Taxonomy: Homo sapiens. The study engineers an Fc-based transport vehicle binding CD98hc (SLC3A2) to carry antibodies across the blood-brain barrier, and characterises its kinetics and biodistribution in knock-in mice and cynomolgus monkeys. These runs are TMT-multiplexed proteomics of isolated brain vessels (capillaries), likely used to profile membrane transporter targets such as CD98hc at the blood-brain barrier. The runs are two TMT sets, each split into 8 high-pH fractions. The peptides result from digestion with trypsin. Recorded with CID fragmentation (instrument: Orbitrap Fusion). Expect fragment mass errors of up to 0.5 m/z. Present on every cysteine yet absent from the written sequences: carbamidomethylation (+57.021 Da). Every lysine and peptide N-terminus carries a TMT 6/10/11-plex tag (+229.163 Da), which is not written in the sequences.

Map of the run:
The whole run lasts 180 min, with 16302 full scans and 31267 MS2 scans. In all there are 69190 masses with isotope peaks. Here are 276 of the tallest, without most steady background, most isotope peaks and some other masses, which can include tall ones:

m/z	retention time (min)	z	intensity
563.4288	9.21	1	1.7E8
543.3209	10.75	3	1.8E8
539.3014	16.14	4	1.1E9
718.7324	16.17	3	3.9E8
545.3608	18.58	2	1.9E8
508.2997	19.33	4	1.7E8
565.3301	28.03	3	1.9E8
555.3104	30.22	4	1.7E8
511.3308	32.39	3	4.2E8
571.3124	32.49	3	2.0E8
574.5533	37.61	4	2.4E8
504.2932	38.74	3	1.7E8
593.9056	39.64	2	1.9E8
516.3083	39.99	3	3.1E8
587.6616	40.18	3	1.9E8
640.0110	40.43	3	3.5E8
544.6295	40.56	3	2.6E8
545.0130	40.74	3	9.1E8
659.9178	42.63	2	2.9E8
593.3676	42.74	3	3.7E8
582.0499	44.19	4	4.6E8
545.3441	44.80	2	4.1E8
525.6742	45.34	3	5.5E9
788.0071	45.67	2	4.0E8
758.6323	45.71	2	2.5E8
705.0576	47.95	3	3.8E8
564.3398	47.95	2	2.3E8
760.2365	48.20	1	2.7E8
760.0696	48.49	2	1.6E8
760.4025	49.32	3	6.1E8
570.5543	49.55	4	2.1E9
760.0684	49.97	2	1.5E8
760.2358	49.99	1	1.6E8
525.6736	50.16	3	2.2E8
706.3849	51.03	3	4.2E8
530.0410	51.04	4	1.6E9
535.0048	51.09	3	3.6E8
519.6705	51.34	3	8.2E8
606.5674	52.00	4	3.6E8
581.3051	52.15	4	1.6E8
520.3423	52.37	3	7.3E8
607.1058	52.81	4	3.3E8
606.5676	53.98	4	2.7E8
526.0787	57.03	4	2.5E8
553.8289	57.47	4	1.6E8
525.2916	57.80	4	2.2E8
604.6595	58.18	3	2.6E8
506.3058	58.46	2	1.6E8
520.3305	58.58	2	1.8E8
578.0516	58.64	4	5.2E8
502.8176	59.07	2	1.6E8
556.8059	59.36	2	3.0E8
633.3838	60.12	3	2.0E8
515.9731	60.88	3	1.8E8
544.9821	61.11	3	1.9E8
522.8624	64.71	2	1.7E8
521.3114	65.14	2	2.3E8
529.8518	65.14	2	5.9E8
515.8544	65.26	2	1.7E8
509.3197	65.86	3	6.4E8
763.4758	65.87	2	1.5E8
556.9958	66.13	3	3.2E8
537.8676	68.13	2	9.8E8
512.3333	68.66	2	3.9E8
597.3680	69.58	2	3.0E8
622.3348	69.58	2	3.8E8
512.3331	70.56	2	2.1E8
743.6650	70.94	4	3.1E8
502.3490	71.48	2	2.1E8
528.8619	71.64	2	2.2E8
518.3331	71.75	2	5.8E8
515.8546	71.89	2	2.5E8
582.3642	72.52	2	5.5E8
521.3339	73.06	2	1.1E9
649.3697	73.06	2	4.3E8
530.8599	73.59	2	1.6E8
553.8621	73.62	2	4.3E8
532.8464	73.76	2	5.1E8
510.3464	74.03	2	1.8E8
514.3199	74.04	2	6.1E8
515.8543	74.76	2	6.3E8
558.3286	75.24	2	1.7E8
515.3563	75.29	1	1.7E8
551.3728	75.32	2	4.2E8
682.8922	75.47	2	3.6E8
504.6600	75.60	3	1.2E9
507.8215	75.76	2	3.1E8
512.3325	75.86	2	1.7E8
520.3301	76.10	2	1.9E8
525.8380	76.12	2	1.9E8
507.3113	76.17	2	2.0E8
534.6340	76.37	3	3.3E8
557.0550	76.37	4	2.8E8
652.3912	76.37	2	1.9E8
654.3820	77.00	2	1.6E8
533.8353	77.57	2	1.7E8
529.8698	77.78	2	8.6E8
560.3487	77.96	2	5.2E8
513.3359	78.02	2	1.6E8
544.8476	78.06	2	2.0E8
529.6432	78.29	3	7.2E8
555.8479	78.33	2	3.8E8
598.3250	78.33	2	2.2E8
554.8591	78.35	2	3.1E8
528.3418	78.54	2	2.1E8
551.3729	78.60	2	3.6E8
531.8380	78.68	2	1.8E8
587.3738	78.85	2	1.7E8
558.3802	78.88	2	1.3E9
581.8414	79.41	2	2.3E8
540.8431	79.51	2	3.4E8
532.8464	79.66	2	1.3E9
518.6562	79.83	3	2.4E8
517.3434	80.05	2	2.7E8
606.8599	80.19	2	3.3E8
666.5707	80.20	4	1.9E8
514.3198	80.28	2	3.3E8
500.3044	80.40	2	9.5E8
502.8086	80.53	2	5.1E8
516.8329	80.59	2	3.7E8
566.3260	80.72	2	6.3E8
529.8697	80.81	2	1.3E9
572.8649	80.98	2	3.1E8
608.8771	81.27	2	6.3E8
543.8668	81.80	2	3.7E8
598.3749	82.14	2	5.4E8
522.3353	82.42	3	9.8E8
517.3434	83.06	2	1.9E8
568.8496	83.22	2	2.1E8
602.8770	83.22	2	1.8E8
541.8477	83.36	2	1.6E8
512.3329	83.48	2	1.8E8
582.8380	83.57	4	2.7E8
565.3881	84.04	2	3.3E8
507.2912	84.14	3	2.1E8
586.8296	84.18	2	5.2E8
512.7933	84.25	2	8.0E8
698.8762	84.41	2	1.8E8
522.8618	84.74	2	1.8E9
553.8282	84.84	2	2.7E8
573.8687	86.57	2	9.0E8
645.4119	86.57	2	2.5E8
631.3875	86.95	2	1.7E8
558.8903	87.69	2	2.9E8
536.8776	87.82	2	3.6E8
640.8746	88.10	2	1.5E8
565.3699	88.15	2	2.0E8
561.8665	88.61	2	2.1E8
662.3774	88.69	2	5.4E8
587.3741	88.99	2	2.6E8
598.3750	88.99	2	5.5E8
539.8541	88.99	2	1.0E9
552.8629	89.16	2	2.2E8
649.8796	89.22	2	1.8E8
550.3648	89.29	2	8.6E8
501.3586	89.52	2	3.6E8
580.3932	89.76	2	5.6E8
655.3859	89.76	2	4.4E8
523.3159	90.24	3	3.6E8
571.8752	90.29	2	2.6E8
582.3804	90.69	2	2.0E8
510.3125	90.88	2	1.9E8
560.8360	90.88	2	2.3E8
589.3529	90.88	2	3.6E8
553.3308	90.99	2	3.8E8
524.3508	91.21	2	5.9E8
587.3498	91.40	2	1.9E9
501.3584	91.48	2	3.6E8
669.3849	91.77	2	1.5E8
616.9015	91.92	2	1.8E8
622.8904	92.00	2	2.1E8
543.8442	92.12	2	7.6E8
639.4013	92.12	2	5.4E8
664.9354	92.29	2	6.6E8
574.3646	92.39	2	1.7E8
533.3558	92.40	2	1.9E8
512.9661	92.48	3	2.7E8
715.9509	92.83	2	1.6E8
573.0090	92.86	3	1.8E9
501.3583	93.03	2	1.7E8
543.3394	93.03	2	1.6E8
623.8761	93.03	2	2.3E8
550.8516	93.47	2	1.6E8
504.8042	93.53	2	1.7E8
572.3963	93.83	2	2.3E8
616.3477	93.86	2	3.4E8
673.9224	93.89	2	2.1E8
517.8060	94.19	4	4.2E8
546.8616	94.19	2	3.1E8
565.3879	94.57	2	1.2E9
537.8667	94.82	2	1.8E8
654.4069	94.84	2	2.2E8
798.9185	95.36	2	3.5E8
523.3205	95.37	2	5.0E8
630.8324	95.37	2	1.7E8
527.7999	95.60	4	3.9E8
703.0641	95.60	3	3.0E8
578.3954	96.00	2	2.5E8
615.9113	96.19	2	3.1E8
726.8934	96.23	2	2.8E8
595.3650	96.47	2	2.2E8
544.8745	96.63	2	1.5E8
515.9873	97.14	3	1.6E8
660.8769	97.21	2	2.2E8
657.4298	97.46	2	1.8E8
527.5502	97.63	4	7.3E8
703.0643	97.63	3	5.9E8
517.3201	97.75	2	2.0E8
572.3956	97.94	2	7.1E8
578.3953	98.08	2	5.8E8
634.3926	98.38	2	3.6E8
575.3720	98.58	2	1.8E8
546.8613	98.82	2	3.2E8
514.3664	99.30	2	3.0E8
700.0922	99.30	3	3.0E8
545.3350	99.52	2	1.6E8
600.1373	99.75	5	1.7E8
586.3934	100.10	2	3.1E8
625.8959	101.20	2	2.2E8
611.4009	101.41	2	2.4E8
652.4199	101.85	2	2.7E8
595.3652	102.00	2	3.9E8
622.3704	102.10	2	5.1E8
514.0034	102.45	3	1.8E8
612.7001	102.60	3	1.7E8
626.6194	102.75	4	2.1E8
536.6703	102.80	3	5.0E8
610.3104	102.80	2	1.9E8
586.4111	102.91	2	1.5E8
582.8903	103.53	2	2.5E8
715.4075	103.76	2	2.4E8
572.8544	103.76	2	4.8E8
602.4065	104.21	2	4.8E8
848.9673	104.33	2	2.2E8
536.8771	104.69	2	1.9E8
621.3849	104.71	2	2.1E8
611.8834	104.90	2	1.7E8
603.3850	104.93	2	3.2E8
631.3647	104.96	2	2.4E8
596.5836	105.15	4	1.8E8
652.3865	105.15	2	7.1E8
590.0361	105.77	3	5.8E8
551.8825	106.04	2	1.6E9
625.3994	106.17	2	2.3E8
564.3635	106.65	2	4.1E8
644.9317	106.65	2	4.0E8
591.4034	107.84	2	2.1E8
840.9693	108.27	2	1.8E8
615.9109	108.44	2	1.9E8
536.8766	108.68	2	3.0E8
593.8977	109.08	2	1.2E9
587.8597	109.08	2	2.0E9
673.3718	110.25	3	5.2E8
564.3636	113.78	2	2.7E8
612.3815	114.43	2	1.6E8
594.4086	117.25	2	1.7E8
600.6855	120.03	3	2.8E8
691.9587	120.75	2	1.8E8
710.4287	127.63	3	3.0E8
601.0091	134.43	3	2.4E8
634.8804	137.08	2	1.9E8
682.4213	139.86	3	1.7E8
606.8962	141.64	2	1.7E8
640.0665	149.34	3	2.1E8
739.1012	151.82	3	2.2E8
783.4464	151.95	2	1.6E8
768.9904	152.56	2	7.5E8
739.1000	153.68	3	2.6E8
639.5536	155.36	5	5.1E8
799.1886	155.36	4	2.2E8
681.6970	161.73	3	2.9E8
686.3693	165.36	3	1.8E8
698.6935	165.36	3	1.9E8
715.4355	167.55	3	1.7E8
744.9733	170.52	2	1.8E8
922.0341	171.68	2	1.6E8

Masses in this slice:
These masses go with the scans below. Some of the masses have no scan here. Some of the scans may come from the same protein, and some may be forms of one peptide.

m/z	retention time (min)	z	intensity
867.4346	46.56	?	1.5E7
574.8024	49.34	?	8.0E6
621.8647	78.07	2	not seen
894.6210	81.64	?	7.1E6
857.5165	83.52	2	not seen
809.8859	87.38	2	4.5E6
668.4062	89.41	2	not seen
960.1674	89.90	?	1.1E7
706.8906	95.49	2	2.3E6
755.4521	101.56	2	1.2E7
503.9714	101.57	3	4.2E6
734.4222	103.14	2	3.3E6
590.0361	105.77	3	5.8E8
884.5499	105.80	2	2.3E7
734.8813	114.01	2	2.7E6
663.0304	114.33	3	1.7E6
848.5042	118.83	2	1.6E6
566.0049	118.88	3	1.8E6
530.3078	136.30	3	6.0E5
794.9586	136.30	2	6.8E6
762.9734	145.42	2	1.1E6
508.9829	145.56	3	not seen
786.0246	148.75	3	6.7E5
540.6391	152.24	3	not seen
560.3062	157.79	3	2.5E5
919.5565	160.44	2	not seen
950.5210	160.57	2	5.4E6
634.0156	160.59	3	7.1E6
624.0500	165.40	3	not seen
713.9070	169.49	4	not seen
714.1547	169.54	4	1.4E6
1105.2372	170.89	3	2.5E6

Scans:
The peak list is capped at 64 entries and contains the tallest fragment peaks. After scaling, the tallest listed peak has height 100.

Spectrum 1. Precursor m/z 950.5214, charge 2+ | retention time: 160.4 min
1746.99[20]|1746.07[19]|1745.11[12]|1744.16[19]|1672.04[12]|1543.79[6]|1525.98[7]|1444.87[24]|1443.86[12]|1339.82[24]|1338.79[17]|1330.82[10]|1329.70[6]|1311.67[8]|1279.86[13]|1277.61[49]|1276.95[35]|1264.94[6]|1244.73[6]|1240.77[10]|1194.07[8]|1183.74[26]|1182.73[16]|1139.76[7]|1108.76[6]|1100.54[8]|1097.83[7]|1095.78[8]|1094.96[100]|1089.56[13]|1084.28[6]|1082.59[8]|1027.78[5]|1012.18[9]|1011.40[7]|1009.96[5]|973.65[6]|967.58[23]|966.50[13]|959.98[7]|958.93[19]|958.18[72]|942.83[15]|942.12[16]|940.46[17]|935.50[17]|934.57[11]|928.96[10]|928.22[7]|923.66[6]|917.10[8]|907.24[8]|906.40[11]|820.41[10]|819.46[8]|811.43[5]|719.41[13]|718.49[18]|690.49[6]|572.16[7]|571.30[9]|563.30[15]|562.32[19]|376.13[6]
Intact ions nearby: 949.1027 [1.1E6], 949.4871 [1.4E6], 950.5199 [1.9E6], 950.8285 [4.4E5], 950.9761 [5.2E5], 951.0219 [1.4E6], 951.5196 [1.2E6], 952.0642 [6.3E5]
Putative peptide: AGVNFSEFTGVWK (90%)
From: Programmed cell death protein 6 (PDCD6, O75340)
Annotated peaks:
562.32 → y2
571.30 → b4
690.49 → a5
718.49 → b5 or y4
819.46 → y5
934.57 → b7
966.50 → y6
1182.73 → y8
1311.67 → y9-H2O
1329.70 → y9
1338.79 → b11
1443.86 → y10
1525.98 → y11-NH3

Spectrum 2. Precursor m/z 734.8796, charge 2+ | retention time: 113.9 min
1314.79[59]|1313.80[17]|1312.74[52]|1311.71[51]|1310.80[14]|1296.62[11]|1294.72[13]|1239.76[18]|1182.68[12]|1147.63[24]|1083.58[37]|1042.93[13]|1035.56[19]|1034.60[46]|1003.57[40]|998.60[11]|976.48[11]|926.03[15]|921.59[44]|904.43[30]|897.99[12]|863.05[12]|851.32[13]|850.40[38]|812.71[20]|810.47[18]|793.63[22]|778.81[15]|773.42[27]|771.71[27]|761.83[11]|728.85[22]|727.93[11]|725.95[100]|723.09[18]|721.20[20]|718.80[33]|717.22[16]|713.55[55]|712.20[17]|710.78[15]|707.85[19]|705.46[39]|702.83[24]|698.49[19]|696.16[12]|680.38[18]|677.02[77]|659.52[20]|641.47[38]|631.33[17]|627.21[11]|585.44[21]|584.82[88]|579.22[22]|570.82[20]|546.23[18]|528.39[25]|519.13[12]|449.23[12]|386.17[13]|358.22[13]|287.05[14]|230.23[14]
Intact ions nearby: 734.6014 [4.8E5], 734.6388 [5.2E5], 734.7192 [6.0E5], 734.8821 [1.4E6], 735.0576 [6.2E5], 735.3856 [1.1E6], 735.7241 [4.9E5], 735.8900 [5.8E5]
Putative peptide: GVCINMVGSFR (99%)
From: Fibrillin-1 (FBN1, P35555)
Annotated peaks:
358.22 → a2
386.17 → b2
449.23 → y4-NH3
528.39 → b3-H2O
546.23 → b3
631.33 → a4
641.47 → b4-H2O
659.52 → b4
725.95 → parent-H2O(2+)
773.42 → b5
810.47 → y7
904.43 → b6
1003.57 → b7
1083.58 → y9
1147.63 → b9
1182.68 → y10
1294.72 → b10

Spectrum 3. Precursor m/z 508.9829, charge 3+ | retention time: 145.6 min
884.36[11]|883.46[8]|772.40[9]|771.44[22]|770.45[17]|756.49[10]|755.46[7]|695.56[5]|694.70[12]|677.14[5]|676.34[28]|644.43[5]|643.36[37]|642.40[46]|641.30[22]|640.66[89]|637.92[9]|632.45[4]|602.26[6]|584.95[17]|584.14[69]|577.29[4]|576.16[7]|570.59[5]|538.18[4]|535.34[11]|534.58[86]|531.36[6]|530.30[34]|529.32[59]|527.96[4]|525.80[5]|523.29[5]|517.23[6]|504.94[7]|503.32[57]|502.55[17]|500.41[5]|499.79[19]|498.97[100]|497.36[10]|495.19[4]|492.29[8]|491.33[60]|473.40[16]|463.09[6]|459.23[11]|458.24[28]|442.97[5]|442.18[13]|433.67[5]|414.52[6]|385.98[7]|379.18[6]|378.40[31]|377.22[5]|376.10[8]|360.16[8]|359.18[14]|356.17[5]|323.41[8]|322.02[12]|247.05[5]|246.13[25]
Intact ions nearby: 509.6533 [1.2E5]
Putative peptide: AGLNGLQLAVLAR (99%)
From: ATPase WRNIP1 (WRNIP1, Q96S55)
Annotated peaks:
246.13 → y2
359.18 → y3
378.40 → b6(2+)
442.18 → y8(2+) or b7(2+)
458.24 → y4
459.23 → y4+i
498.97 → b8(2+)
503.32 → parent-H2O(3+)
527.96 → y10(2+)
529.32 → y5
534.58 → b9(2+)
584.14 → b10(2+) or y11(2+)
640.66 → b11(2+)
642.40 → y6
676.34 → b12(2+)
755.46 → b6
770.45 → y7
883.46 → b7 or y8

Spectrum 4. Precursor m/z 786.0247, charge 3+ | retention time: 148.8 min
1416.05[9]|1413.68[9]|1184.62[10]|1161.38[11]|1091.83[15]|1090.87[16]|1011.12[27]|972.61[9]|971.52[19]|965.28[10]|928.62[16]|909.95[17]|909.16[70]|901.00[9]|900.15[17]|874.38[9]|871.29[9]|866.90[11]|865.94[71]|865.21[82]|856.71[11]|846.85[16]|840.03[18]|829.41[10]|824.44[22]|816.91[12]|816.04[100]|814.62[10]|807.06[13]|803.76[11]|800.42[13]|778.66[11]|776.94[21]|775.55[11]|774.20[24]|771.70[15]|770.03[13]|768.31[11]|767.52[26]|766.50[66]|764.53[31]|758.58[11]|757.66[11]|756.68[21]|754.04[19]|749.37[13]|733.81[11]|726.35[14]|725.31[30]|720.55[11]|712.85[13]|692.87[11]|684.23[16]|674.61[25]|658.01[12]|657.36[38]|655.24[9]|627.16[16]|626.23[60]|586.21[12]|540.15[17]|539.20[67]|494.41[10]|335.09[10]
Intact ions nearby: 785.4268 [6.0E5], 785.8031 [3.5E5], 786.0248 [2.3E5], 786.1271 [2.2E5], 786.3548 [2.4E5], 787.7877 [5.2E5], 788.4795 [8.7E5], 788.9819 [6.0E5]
Putative peptide: MFFTCGPNEAM[Oxidation]VVSGFCR isolated at M+1 (99%)
From: Flotillin-1 (FLOT1, O75955)
Annotated peaks:
335.09 → y2
539.20 → y4
540.15 → y4+i
586.21 → y10(2+)
626.23 → y5
627.16 → y5+i
655.24 → b3
657.36 → b9(2+)
692.87 → b10(2+)
720.55 → y13(2+)
725.31 → y6
726.35 → y6+i
766.50 → b11(2+)
800.42 → y14(2+)
807.06 → b12-H2O(2+)
816.04 → b12(2+)
824.44 → y7
865.21 → b13(2+)
900.15 → b14-H2O(2+)
909.16 → b14(2+)
928.62 → b15-H2O(2+)
971.52 → y8
972.61 → y8+i
1011.12 → b16(2+)
1184.62 → b8

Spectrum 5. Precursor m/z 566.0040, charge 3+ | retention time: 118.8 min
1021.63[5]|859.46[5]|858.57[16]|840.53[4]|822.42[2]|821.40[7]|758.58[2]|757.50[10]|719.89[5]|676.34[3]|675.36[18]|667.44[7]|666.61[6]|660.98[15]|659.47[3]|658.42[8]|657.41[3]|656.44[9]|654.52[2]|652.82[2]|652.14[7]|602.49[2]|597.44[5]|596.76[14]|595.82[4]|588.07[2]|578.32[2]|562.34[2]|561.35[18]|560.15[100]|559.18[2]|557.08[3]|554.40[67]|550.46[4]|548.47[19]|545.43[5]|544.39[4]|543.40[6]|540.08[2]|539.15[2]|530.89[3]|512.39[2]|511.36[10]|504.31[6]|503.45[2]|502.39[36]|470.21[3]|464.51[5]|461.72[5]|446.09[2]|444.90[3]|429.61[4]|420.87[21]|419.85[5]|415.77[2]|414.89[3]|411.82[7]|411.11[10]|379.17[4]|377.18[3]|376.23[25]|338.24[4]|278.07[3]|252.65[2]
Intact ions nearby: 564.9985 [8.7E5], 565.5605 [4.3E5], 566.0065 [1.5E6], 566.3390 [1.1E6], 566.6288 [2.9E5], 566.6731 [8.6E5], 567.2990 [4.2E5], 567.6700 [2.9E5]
Putative peptide: ISILTTYNGQK (99%)
From: RNA helicase aquarius (AQR, O60306)
Annotated peaks:
252.65 → y2(2+)
338.24 → y4(2+)
376.23 → y1
377.18 → y1+i
419.85 → y5(2+)
420.87 → b6-H2O(2+)
470.21 → y6(2+)
502.39 → b7-H2O(2+)
504.31 → y2
511.36 → b7(2+)
543.40 → b3
560.15 → parent-H2O(3+)
561.35 → y3
562.34 → y3+i
596.76 → b9(2+)
656.44 → b4
658.42 → y4-NH3
659.47 → y4-NH3+i
660.98 → b10(2+)
675.36 → y4
676.34 → y4+i
757.50 → b5
758.58 → b5+i
821.40 → y5-NH3
822.42 → y5-NH3+i
840.53 → b6-H2O
858.57 → b6
859.46 → b6+i
1021.63 → b7

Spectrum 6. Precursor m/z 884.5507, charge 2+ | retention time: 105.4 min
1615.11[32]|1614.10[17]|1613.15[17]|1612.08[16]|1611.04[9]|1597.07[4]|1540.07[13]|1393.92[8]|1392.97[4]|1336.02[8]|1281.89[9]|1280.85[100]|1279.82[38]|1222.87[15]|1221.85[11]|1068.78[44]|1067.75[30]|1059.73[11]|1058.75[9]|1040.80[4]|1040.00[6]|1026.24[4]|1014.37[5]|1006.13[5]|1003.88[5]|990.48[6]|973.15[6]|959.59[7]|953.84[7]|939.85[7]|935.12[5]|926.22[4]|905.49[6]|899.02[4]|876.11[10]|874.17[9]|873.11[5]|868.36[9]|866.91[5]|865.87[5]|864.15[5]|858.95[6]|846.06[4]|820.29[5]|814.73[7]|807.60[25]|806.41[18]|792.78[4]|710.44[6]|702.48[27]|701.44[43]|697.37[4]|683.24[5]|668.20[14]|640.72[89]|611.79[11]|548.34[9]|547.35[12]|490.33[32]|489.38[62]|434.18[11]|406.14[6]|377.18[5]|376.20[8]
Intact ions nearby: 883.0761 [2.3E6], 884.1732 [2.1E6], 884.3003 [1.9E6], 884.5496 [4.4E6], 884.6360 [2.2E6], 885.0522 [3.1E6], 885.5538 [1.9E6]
Putative peptide: GFIYKPDLK (99%)
From: Fibrillin-1 (FBN1, P35555)
Annotated peaks:
376.20 → y1
406.14 → a2
434.18 → b2
489.38 → y2
547.35 → b3
611.79 → y6(2+)
640.72 → b7(2+)
668.20 → y7(2+)
701.44 → y4
710.44 → b4
1058.75 → y5
1067.75 → b5
1221.85 → y6
1279.82 → b7
1392.97 → b8

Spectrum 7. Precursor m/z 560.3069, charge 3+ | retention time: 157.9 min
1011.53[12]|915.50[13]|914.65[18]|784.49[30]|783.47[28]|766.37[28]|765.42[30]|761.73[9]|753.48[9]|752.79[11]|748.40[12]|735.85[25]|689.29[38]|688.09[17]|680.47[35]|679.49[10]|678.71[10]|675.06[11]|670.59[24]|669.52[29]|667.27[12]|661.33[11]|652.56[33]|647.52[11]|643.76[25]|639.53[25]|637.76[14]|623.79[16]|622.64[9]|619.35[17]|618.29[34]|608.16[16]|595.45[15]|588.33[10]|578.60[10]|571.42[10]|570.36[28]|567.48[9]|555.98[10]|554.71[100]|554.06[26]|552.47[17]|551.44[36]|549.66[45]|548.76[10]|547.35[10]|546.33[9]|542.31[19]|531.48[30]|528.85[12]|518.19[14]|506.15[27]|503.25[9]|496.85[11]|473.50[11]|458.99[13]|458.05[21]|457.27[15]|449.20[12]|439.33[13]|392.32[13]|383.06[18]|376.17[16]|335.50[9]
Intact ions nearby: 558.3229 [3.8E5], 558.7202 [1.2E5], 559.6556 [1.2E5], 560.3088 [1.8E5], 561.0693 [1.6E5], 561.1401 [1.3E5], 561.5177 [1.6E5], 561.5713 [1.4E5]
Putative peptide: LNLVGGMFDTVQR (99%)
From: Mediator of RNA polymerase II transcription subunit 12 (MED12, Q93074) (or a close relative)
Annotated peaks:
392.32 → b6(2+)
439.33 → b2-H2O
457.27 → b2
458.05 → b7(2+)
503.25 → y4
531.48 → b8(2+)
554.71 → parent-H2O(3+)
570.36 → b3
571.42 → b3+i
618.29 → y5
619.35 → y5+i
639.53 → b10(2+)
669.52 → b4
689.29 → b11(2+)
765.42 → y6
783.47 → b6

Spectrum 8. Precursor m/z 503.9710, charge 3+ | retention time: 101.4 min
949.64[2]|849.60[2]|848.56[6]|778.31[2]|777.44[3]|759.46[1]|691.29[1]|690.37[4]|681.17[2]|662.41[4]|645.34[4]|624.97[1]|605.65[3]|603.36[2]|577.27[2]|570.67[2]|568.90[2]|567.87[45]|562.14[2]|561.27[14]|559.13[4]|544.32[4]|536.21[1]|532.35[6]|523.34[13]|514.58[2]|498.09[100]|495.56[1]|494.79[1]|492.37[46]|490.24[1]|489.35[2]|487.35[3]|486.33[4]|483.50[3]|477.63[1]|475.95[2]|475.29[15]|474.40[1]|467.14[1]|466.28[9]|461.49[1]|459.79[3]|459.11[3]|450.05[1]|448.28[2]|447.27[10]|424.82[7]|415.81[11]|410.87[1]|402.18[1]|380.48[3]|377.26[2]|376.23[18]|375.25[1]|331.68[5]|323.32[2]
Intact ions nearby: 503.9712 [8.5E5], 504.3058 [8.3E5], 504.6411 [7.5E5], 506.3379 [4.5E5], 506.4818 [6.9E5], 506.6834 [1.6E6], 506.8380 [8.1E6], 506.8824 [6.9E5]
Putative peptide: FVTLSATNAK (99%)
From: ATPase WRNIP1 (WRNIP1, Q96S55)
Annotated peaks:
331.68 → y4(2+)
376.23 → y1
415.81 → b6-H2O(2+)
424.82 → b6(2+)
447.27 → y2
466.28 → b7-H2O(2+)
475.29 → b7(2+)
498.09 → parent-H2O(3+)
523.34 → b8-H2O(2+)
532.35 → b8(2+)
544.32 → y3-NH3
561.27 → y3
562.14 → y3+i
645.34 → y4-NH3
690.37 → b4
691.29 → b4+i
777.44 → b5
778.31 → b5+i
848.56 → b6
849.60 → b6+i
949.64 → b7

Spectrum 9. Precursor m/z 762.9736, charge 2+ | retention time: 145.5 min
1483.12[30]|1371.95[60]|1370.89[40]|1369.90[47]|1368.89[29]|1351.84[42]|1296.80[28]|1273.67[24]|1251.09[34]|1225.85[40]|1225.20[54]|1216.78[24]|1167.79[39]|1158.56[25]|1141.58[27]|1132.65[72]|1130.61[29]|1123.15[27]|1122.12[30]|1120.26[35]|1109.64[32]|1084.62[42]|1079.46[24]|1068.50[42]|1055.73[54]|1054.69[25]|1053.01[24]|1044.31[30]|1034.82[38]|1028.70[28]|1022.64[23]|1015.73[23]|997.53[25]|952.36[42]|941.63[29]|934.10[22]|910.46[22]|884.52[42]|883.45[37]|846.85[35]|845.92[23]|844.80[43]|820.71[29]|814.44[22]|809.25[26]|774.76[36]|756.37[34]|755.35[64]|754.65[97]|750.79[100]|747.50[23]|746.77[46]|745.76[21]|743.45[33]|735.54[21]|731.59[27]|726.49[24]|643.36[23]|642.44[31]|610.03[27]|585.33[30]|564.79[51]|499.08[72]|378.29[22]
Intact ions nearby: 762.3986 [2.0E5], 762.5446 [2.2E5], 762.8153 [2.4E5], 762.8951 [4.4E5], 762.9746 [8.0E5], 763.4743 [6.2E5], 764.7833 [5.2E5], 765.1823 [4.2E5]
Putative peptide: AGLNGLQLAVLAR (90%)
From: ATPase WRNIP1 (WRNIP1, Q96S55)
Annotated peaks:
585.33 → b4
642.44 → y6
755.35 → b6
756.37 → b6+i
883.45 → y8 or b7
1054.69 → y10
1167.79 → y11

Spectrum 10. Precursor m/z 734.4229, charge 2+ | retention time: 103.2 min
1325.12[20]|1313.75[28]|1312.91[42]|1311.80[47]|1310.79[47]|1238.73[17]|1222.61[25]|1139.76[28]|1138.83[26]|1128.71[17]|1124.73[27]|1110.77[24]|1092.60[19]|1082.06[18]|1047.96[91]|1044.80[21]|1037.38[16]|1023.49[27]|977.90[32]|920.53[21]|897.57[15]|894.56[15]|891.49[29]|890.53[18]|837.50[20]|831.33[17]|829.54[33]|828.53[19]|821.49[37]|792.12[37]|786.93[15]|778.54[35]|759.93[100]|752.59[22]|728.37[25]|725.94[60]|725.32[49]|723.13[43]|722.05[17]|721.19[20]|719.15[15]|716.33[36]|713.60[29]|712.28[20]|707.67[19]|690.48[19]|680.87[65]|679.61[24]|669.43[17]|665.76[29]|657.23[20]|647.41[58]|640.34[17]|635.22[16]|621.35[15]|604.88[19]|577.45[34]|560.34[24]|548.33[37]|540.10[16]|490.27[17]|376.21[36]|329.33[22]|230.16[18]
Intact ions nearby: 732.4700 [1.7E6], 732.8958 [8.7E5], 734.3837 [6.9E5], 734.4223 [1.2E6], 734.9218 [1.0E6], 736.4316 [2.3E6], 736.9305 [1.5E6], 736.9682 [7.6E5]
Putative peptide: NGFVMLSNK (99%)
From: Vitamin K-dependent protein S (PROS1, P07225)
Annotated peaks:
376.21 → y1
490.27 → y2
548.33 → b3
560.34 → y3-NH3
577.45 → y3
647.41 → b4
690.48 → y4
725.32 → parent-H2O(2+)
778.54 → b5
821.49 → y5
891.49 → b6
920.53 → y6
1092.60 → b8
1124.73 → y8

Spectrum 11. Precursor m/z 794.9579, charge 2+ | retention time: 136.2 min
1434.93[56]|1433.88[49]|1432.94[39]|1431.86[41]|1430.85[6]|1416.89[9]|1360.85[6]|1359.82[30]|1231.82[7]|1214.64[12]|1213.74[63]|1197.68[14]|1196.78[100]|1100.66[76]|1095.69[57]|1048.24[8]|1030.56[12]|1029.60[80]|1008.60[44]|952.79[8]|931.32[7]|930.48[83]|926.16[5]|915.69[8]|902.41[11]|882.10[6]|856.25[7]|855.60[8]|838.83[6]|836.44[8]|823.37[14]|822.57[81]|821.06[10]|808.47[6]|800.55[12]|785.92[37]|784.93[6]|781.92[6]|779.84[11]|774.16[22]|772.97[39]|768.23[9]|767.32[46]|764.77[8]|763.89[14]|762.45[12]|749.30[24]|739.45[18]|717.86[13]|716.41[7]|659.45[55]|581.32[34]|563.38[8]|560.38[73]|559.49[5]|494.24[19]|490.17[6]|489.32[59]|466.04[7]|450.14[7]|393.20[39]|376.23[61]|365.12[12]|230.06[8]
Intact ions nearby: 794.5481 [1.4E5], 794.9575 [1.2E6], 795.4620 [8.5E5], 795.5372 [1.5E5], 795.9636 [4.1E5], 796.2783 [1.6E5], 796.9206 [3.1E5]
Putative peptide: YTSWYVALK (99%)
From: Fibroblast growth factor 2 (FGF2, P09038)
Annotated peaks:
365.12 → a1
376.23 → y1
393.20 → b1
489.32 → y2
490.17 → y2+i
494.24 → b2
560.38 → y3
563.38 → b3-H2O
581.32 → b3
659.45 → y4
739.45 → a4
749.30 → b4-H2O
767.32 → b4
768.23 → b4+i
785.92 → parent-H2O(2+)
822.57 → y5
823.37 → y5+i
902.41 → a5
930.48 → b5
931.32 → b5+i
1008.60 → y6
1029.60 → b6
1030.56 → b6+i
1095.69 → y7
1100.66 → b7
1196.78 → y8
1197.68 → y8+i
1213.74 → b8
1214.64 → b8+i

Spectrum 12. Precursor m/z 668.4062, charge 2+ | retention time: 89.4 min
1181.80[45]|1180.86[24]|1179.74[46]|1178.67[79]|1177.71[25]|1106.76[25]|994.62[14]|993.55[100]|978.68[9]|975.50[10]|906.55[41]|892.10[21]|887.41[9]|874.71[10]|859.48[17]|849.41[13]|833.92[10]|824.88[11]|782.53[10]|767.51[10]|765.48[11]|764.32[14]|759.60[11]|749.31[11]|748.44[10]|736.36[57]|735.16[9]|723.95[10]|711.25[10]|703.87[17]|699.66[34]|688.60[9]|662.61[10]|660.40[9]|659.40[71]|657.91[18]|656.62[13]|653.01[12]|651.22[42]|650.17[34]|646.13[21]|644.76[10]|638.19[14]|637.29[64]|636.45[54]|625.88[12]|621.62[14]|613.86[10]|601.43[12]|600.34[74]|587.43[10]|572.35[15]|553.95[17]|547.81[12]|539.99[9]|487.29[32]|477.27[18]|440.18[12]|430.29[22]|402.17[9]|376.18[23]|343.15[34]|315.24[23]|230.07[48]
Putative peptide: LSGIVCTK (99%)
From: Fibrillin-1 (FBN1, P35555)
Annotated peaks:
315.24 → a1
343.15 → b1
376.18 → y1
402.17 → a2
430.29 → b2
477.27 → y2
487.29 → b3
572.35 → a4
600.34 → b4
601.43 → b4+i
637.29 → y3
638.19 → y3+i
659.40 → parent-H2O(2+)
736.36 → y4
849.41 → y5
859.48 → b6
906.55 → y6
975.50 → y7-H2O
993.55 → y7
994.62 → y7+i

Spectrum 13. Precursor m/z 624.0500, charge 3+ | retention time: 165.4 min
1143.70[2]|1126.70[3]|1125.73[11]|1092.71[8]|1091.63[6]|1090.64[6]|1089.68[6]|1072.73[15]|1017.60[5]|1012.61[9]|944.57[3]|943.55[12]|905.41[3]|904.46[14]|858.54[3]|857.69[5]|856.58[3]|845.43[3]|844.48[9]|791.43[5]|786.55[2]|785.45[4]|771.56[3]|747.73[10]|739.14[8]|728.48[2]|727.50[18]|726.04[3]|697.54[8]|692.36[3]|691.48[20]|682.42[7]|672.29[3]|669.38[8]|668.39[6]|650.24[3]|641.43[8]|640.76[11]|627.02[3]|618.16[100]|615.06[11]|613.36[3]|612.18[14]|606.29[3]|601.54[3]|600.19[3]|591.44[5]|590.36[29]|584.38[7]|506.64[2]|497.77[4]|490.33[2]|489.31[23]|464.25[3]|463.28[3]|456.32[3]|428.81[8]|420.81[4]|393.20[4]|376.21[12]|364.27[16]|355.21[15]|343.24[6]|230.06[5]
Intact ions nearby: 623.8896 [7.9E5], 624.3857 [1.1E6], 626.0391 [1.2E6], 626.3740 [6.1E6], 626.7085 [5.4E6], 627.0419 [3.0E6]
Putative peptide: VLETLASSLHTLK (99%)
From: Leucine-rich repeat-containing protein 41 (LRRC41, Q15345)
Annotated peaks:
364.27 → y4(2+)
376.21 → y1
428.81 → b6(2+)
463.28 → b7-H2O(2+)
489.31 → y2
490.33 → y2+i
590.36 → y3
591.44 → y3+i
618.16 → parent-H2O(3+)
640.76 → b10(2+)
672.29 → b4
691.48 → b11(2+)
727.50 → y4
728.48 → y4+i
739.14 → b12-H2O(2+)
747.73 → b12(2+)
771.56 → y12(2+)
785.45 → b5
786.55 → b5+i
856.58 → b6
943.55 → b7
944.57 → b7+i
1012.61 → b8-H2O
1125.73 → b9-H2O
1126.70 → b9-H2O+i
1143.70 → b9

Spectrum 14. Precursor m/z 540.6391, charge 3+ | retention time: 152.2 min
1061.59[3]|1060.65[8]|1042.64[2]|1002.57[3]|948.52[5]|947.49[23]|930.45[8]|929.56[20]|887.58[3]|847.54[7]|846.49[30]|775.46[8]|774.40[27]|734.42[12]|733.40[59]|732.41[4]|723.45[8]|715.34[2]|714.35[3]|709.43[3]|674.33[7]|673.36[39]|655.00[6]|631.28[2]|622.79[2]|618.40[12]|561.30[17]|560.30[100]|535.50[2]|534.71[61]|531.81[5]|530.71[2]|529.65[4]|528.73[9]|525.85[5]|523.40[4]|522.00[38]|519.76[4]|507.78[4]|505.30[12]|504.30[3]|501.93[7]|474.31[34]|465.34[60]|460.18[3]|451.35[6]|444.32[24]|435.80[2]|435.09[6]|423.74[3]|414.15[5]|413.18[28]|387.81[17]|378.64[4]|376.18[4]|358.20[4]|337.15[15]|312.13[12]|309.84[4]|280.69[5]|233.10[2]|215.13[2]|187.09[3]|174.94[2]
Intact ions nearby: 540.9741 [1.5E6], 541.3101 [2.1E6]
Putative peptide: QFLDLTLFTHR (99%)
From: Monocarboxylate transporter 1 (SLC16A1, P53985)
Annotated peaks:
280.69 → y4(2+)
312.13 → y2
337.15 → y5(2+)
358.20 → b1
387.81 → y6(2+)
413.18 → y3
414.15 → y3+i
423.74 → b5(2+)
444.32 → y7(2+)
465.34 → b6-H2O(2+)
474.31 → b6(2+)
501.93 → y8(2+)
505.30 → b2
522.00 → b7-H2O(2+)
534.71 → parent-H2O(3+)
560.30 → y4
561.30 → y4+i
618.40 → b3
655.00 → b9(2+)
673.36 → y5
674.33 → y5+i
723.45 → b10(2+)
733.40 → b4
734.42 → b4+i
774.40 → y6
775.46 → y6+i
846.49 → b5
847.54 → b5+i
887.58 → y7
929.56 → b6-H2O
930.45 → b6-H2O+i
947.49 → b6
948.52 → b6+i
1002.57 → y8
1042.64 → b7-H2O
1060.65 → b7
1061.59 → b7+i

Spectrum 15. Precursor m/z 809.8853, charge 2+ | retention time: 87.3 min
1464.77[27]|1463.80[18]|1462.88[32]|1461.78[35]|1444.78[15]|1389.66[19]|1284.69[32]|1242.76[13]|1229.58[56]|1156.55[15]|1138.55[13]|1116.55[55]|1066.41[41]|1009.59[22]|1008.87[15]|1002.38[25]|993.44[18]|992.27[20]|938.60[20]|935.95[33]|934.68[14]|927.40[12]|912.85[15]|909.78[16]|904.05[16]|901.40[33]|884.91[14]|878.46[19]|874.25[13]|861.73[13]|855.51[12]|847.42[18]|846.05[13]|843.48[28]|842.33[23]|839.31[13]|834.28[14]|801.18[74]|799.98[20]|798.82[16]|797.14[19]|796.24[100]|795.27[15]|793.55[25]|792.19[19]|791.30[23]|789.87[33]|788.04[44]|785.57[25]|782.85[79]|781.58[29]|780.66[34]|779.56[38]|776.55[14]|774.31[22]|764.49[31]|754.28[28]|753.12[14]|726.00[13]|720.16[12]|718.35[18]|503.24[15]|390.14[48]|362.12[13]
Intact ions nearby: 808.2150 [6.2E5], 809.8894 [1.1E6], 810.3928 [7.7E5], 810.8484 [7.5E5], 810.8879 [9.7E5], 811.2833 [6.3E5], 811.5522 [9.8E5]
Putative peptide: CINTFGSFQCR (99%)
From: Fibrillin-1 (FBN1, P35555)
Annotated peaks:
362.12 → a1
390.14 → b1
503.24 → b2
718.35 → b4
754.28 → y6
801.18 → parent-H2O(2+)
847.42 → b5-H2O
901.40 → y7
1002.38 → y8
1009.59 → b7
1116.55 → y9
1138.55 → b8-H2O
1156.55 → b8
1229.58 → y10
1284.69 → b9
1444.78 → b10

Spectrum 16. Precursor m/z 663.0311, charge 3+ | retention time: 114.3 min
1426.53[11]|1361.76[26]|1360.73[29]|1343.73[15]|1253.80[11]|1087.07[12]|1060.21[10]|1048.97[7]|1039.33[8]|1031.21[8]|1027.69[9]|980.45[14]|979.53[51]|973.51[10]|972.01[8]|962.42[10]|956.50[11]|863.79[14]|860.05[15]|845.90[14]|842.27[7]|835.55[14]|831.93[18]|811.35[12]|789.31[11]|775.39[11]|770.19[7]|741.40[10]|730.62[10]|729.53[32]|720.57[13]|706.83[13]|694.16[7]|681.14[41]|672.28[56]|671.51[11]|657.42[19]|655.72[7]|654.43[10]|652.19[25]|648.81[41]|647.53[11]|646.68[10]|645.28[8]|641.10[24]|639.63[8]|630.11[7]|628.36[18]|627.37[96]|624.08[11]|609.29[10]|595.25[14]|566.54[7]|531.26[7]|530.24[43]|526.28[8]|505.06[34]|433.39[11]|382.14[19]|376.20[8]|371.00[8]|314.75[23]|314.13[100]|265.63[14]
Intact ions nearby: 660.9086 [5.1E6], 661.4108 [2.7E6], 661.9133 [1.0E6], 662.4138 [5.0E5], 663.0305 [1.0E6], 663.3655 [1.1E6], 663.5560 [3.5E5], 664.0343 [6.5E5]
Putative peptide: FCGQLGSPLGNPPGK (99%)
From: Complement C1r subcomponent (C1R, P00736)
Annotated peaks:
265.63 → y3(2+)
314.13 → y4(2+)
376.20 → y1
433.39 → y2
505.06 → y8(2+)
530.24 → y3
531.26 → y3+i
595.25 → b9(2+)
624.08 → b10(2+)
627.37 → y4
628.36 → y4+i
657.42 → parent-H2O(3+)
672.28 → b11-H2O(2+)
681.14 → b11(2+)
720.57 → b12-H2O(2+)
729.53 → b12(2+)
741.40 → y5
835.55 → b5
979.53 → b7
980.45 → b7+i
1360.73 → b11
1361.76 → b11+i

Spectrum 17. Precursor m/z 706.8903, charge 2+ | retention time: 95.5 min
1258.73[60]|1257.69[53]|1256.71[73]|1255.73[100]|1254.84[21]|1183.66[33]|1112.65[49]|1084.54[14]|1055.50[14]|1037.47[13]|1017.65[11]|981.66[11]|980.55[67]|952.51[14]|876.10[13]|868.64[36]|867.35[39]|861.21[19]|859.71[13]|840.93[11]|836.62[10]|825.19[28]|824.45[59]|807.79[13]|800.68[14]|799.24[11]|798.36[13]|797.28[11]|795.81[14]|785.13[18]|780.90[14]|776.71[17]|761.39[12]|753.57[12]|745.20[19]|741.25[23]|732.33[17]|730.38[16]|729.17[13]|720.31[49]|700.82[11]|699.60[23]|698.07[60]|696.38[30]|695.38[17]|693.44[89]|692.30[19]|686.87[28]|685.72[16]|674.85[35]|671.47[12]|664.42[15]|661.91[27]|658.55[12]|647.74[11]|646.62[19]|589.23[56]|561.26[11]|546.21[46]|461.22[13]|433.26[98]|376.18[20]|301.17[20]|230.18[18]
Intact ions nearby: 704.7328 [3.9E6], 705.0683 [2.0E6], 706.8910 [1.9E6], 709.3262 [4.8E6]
Putative peptide: ACQMFLGK (99%)
From: Flotillin-1 (FLOT1, O75955)
Annotated peaks:
301.17 → b1
376.18 → y1
433.26 → y2
461.22 → b2
546.21 → y3
561.26 → a3
589.23 → b3
692.30 → a4
693.44 → y4
698.07 → parent-H2O(2+)
720.31 → b4
824.45 → y5
867.35 → b5
952.51 → y6
980.55 → b6
981.66 → b6+i
1037.47 → b7
1112.65 → y7

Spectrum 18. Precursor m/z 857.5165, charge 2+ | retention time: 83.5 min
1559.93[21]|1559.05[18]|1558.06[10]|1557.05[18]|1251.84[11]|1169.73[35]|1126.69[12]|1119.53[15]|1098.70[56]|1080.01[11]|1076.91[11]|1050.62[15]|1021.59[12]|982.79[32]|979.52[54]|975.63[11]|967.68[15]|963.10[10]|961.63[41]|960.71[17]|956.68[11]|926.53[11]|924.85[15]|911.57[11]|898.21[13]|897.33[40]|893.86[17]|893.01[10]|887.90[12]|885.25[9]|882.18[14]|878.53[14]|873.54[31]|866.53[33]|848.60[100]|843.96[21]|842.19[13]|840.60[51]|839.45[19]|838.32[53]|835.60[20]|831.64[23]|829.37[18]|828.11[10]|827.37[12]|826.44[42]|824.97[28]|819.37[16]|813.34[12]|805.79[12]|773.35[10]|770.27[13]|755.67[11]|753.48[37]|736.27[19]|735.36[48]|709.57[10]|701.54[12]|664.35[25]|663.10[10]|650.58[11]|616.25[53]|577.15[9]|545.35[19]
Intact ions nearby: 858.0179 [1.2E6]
Putative peptide: TTLAHIIASNSK (99%)
From: ATPase WRNIP1 (WRNIP1, Q96S55)
Annotated peaks:
545.35 → b3
616.25 → b4
664.35 → y4
735.36 → y5
736.27 → y5+i
753.48 → b5
866.53 → b6
961.63 → y7
979.52 → b7
1050.62 → b8
1098.70 → y8
1169.73 → y9
1251.84 → b10

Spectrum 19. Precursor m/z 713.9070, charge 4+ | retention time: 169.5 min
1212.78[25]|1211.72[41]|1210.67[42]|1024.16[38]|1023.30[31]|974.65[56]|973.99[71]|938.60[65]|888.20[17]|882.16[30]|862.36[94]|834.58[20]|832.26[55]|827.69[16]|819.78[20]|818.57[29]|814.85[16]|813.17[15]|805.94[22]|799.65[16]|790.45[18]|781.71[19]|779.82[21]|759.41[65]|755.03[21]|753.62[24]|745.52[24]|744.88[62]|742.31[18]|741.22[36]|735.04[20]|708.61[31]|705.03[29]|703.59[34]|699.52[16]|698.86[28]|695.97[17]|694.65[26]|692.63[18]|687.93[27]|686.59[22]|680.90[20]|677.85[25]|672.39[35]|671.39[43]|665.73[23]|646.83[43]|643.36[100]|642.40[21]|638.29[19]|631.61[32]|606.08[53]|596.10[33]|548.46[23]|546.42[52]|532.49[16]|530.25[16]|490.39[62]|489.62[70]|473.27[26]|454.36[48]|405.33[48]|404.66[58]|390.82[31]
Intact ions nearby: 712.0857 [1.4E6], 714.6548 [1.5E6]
Putative peptide: AEQLHVALVTLTHPSGEVWGPLIR (98%)
From: Chordin (CHRD, Q9H2X0)
Annotated peaks:
404.66 → b5(2+)
454.36 → b6(2+)
530.25 → a3
546.42 → b8(2+)
596.10 → b9(2+)
671.39 → b4
705.03 → b18(3+)
741.22 → y6
742.31 → y6+i
753.62 → b12(2+)
781.71 → y14(2+)
790.45 → b5-H2O
813.17 → b13-H2O(2+)
832.26 → y15(2+)
973.99 → y18(2+)
1023.30 → y19(2+)
1210.67 → y11

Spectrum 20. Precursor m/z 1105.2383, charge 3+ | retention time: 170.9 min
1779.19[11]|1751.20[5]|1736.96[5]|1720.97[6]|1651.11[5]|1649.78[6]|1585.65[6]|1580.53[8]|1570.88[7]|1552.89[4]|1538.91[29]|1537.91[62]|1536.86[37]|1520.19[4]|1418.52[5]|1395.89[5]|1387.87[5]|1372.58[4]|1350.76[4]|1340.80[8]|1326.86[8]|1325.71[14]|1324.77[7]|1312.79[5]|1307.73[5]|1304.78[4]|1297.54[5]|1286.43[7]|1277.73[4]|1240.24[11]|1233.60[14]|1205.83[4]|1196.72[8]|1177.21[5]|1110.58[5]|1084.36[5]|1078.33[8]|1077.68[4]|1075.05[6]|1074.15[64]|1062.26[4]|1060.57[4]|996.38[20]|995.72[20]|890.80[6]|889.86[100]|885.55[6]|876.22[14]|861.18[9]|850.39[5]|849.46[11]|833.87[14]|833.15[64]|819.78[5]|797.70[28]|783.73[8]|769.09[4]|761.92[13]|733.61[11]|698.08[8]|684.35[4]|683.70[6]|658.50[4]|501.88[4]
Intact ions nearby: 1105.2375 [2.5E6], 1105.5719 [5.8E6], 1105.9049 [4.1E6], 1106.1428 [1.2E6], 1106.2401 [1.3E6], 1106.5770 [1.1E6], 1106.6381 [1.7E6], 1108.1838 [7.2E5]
Putative peptide: SYRPGPGAGPGPAAGAALPDQSFLWNVFQR (90%)
From: Programmed cell death protein 6 (PDCD6, O75340)
Annotated peaks:
698.08 → b13(2+)
733.61 → b4 or b14(2+)
761.92 → b15(2+)
769.09 → y12(2+)
797.70 → b16(2+)
833.15 → b17(2+)
849.46 → y6
850.39 → y6+i
861.18 → y14(2+)
889.86 → b18(2+)
995.72 → b20(2+)
996.38 → y18(2+)
1196.72 → y9
1233.60 → b24(2+)
1307.73 → y10-NH3
1324.77 → y10
1536.86 → y12
1649.78 → y13
1720.97 → y14

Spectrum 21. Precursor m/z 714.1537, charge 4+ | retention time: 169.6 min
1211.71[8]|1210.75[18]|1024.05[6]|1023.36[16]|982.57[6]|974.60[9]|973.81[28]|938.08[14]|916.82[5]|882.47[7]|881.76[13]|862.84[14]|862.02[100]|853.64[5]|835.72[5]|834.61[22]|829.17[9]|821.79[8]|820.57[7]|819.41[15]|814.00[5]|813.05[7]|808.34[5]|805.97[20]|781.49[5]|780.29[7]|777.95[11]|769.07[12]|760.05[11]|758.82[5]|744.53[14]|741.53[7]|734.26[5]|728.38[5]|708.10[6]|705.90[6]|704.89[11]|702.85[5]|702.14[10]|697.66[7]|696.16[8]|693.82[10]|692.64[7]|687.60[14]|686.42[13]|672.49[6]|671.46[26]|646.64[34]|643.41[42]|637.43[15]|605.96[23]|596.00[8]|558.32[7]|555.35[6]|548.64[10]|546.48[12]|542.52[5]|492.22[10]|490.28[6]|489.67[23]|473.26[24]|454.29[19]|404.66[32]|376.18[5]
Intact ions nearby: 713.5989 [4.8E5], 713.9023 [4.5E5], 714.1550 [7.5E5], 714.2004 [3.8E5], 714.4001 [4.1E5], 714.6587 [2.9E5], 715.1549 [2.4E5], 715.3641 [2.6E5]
Putative peptide: AEQLHVALVTLTHPSGEVWGPLIR isolated at M+1 (99%)
From: Chordin (CHRD, Q9H2X0)
Annotated peaks:
404.66 → b5(2+)
454.29 → b6(2+)
546.48 → b8(2+)
555.35 → y5
558.32 → b3
596.00 → b9(2+)
605.96 → y11(2+)
643.41 → a4 or y18-H2O(3+)
646.64 → b10(2+)
671.46 → b4
672.49 → b4+i
704.89 → b18(3+)
741.53 → y6
744.53 → b12-H2O(2+)
808.34 → b5
821.79 → b13(2+)
881.76 → y16(2+)
938.08 → y17(2+)
973.81 → y18(2+)
1023.36 → y19(2+)
1210.75 → y11
1211.71 → y11+i

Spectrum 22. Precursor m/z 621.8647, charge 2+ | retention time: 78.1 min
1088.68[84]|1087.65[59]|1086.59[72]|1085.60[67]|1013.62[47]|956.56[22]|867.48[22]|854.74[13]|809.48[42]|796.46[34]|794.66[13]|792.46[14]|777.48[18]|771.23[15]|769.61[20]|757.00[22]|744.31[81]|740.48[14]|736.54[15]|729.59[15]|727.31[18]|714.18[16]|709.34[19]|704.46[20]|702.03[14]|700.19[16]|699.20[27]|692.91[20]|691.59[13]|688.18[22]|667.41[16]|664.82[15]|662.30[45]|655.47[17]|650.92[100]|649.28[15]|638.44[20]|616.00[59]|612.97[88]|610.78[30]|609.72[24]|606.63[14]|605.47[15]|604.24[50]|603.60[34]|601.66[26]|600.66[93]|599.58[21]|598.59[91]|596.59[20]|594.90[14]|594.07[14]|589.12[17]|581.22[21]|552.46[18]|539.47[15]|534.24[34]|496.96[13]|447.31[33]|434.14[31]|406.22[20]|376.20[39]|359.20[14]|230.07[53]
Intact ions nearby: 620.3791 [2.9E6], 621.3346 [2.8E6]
Putative peptide: GFFQSAK (99%)
From: Mediator of RNA polymerase II transcription subunit 20 (MED20, Q9H944)
Annotated peaks:
359.20 → y1-NH3
376.20 → y1
406.22 → a2
434.14 → b2
447.31 → y2
534.24 → y3
581.22 → b3
612.97 → parent-H2O(2+)
662.30 → y4
709.34 → b4
792.46 → y5-NH3
796.46 → b5
809.48 → y5
867.48 → b6
956.56 → y6

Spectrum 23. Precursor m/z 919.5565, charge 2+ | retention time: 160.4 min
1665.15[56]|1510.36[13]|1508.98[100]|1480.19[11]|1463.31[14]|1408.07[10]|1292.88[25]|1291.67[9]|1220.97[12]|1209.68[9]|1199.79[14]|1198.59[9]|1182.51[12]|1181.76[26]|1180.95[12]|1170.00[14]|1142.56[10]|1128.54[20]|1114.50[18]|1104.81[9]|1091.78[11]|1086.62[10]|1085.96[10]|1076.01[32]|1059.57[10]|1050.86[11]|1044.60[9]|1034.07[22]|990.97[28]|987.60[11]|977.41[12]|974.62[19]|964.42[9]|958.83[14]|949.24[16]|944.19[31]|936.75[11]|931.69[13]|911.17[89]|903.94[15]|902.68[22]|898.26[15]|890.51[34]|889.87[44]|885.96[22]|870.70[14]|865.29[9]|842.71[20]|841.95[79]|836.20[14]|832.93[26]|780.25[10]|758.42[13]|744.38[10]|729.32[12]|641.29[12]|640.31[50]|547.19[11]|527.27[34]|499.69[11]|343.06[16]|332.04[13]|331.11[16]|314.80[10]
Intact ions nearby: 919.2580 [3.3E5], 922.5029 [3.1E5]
Putative peptide: IALLPLLQAETDRR (98%)
From: NADH dehydrogenase [ubiquinone] 1 alpha subcomplex subunit 13 (NDUFA13, Q9P0J0)
Annotated peaks:
331.11 → y2
343.06 → b1
527.27 → b3
547.19 → y4
640.31 → b4
641.29 → b4+i
729.32 → y6-H2O
1091.78 → b8
1198.59 → y10
1291.67 → b10

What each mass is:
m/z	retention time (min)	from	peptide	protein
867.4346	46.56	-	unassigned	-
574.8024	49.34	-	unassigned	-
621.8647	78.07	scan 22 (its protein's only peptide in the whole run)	GFFQSAK	MED20 (rests on one peptide)
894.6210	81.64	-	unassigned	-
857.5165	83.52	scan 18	TTLAHIIASNSK	WRNIP1
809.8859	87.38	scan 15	CINTFGSFQCR	FBN1
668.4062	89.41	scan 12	LSGIVCTK	FBN1
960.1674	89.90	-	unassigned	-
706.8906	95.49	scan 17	ACQMFLGK	FLOT1
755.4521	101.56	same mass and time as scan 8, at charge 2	FVTLSATNAK	WRNIP1
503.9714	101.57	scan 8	FVTLSATNAK	WRNIP1
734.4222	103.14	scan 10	NGFVMLSNK	PROS1
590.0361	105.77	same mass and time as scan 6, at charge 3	GFIYKPDLK	FBN1
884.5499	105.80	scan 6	GFIYKPDLK	FBN1
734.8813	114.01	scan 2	GVCINMVGSFR	FBN1
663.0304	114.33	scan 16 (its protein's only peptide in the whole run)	FCGQLGSPLGNPPGK	C1R (rests on one peptide)
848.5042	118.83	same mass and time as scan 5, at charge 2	ISILTTYNGQK	AQR
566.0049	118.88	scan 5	ISILTTYNGQK	AQR
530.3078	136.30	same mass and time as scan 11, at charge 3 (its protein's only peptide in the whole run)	YTSWYVALK	FGF2 (rests on one peptide)
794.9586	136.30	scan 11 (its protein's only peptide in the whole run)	YTSWYVALK	FGF2 (rests on one peptide)
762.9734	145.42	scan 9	AGLNGLQLAVLAR	WRNIP1
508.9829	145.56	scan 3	AGLNGLQLAVLAR	WRNIP1
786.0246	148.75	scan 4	MFFTCGPNEAM[Oxidation]VVSGFCR isolated at M+1	FLOT1
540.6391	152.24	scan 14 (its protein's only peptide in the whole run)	QFLDLTLFTHR	SLC16A1 (rests on one peptide)
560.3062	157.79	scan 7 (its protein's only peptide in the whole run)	LNLVGGMFDTVQR	MED12 (or a close relative) (rests on one peptide)
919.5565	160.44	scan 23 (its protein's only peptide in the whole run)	IALLPLLQAETDRR	NDUFA13 (rests on one peptide)
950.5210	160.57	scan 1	AGVNFSEFTGVWK	PDCD6
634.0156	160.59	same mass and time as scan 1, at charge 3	AGVNFSEFTGVWK	PDCD6
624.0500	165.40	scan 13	VLETLASSLHTLK	LRRC41
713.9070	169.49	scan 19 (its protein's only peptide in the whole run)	AEQLHVALVTLTHPSGEVWGPLIR	CHRD (rests on one peptide)
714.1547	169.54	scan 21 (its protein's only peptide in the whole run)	AEQLHVALVTLTHPSGEVWGPLIR isolated at M+1	CHRD (rests on one peptide)
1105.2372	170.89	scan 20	SYRPGPGAGPGPAAGAALPDQSFLWNVFQR	PDCD6

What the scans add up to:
- Scans 1 and 20: 2 peptides of Programmed cell death protein 6 (PDCD6, O75340). These scans cover residues 5-34 and 78-90 of its 191 residues.
- Scans 2, 6, 12 and 15: 4 peptides of Fibrillin-1 (FBN1, P35555). These scans cover residues 199-206, 795-803, 1622-1632 and 1780-1790 of its 2871 residues.
- Scans 3, 8, 9 and 18: 3 peptides of ATPase WRNIP1 (WRNIP1, Q96S55). These scans cover residues 275-286, 292-301 and 442-454 of its 665 residues.
- Scans 4 and 17: 2 peptides of Flotillin-1 (FLOT1, O75955). These scans cover residues 1-18 and 84-91 of its 427 residues.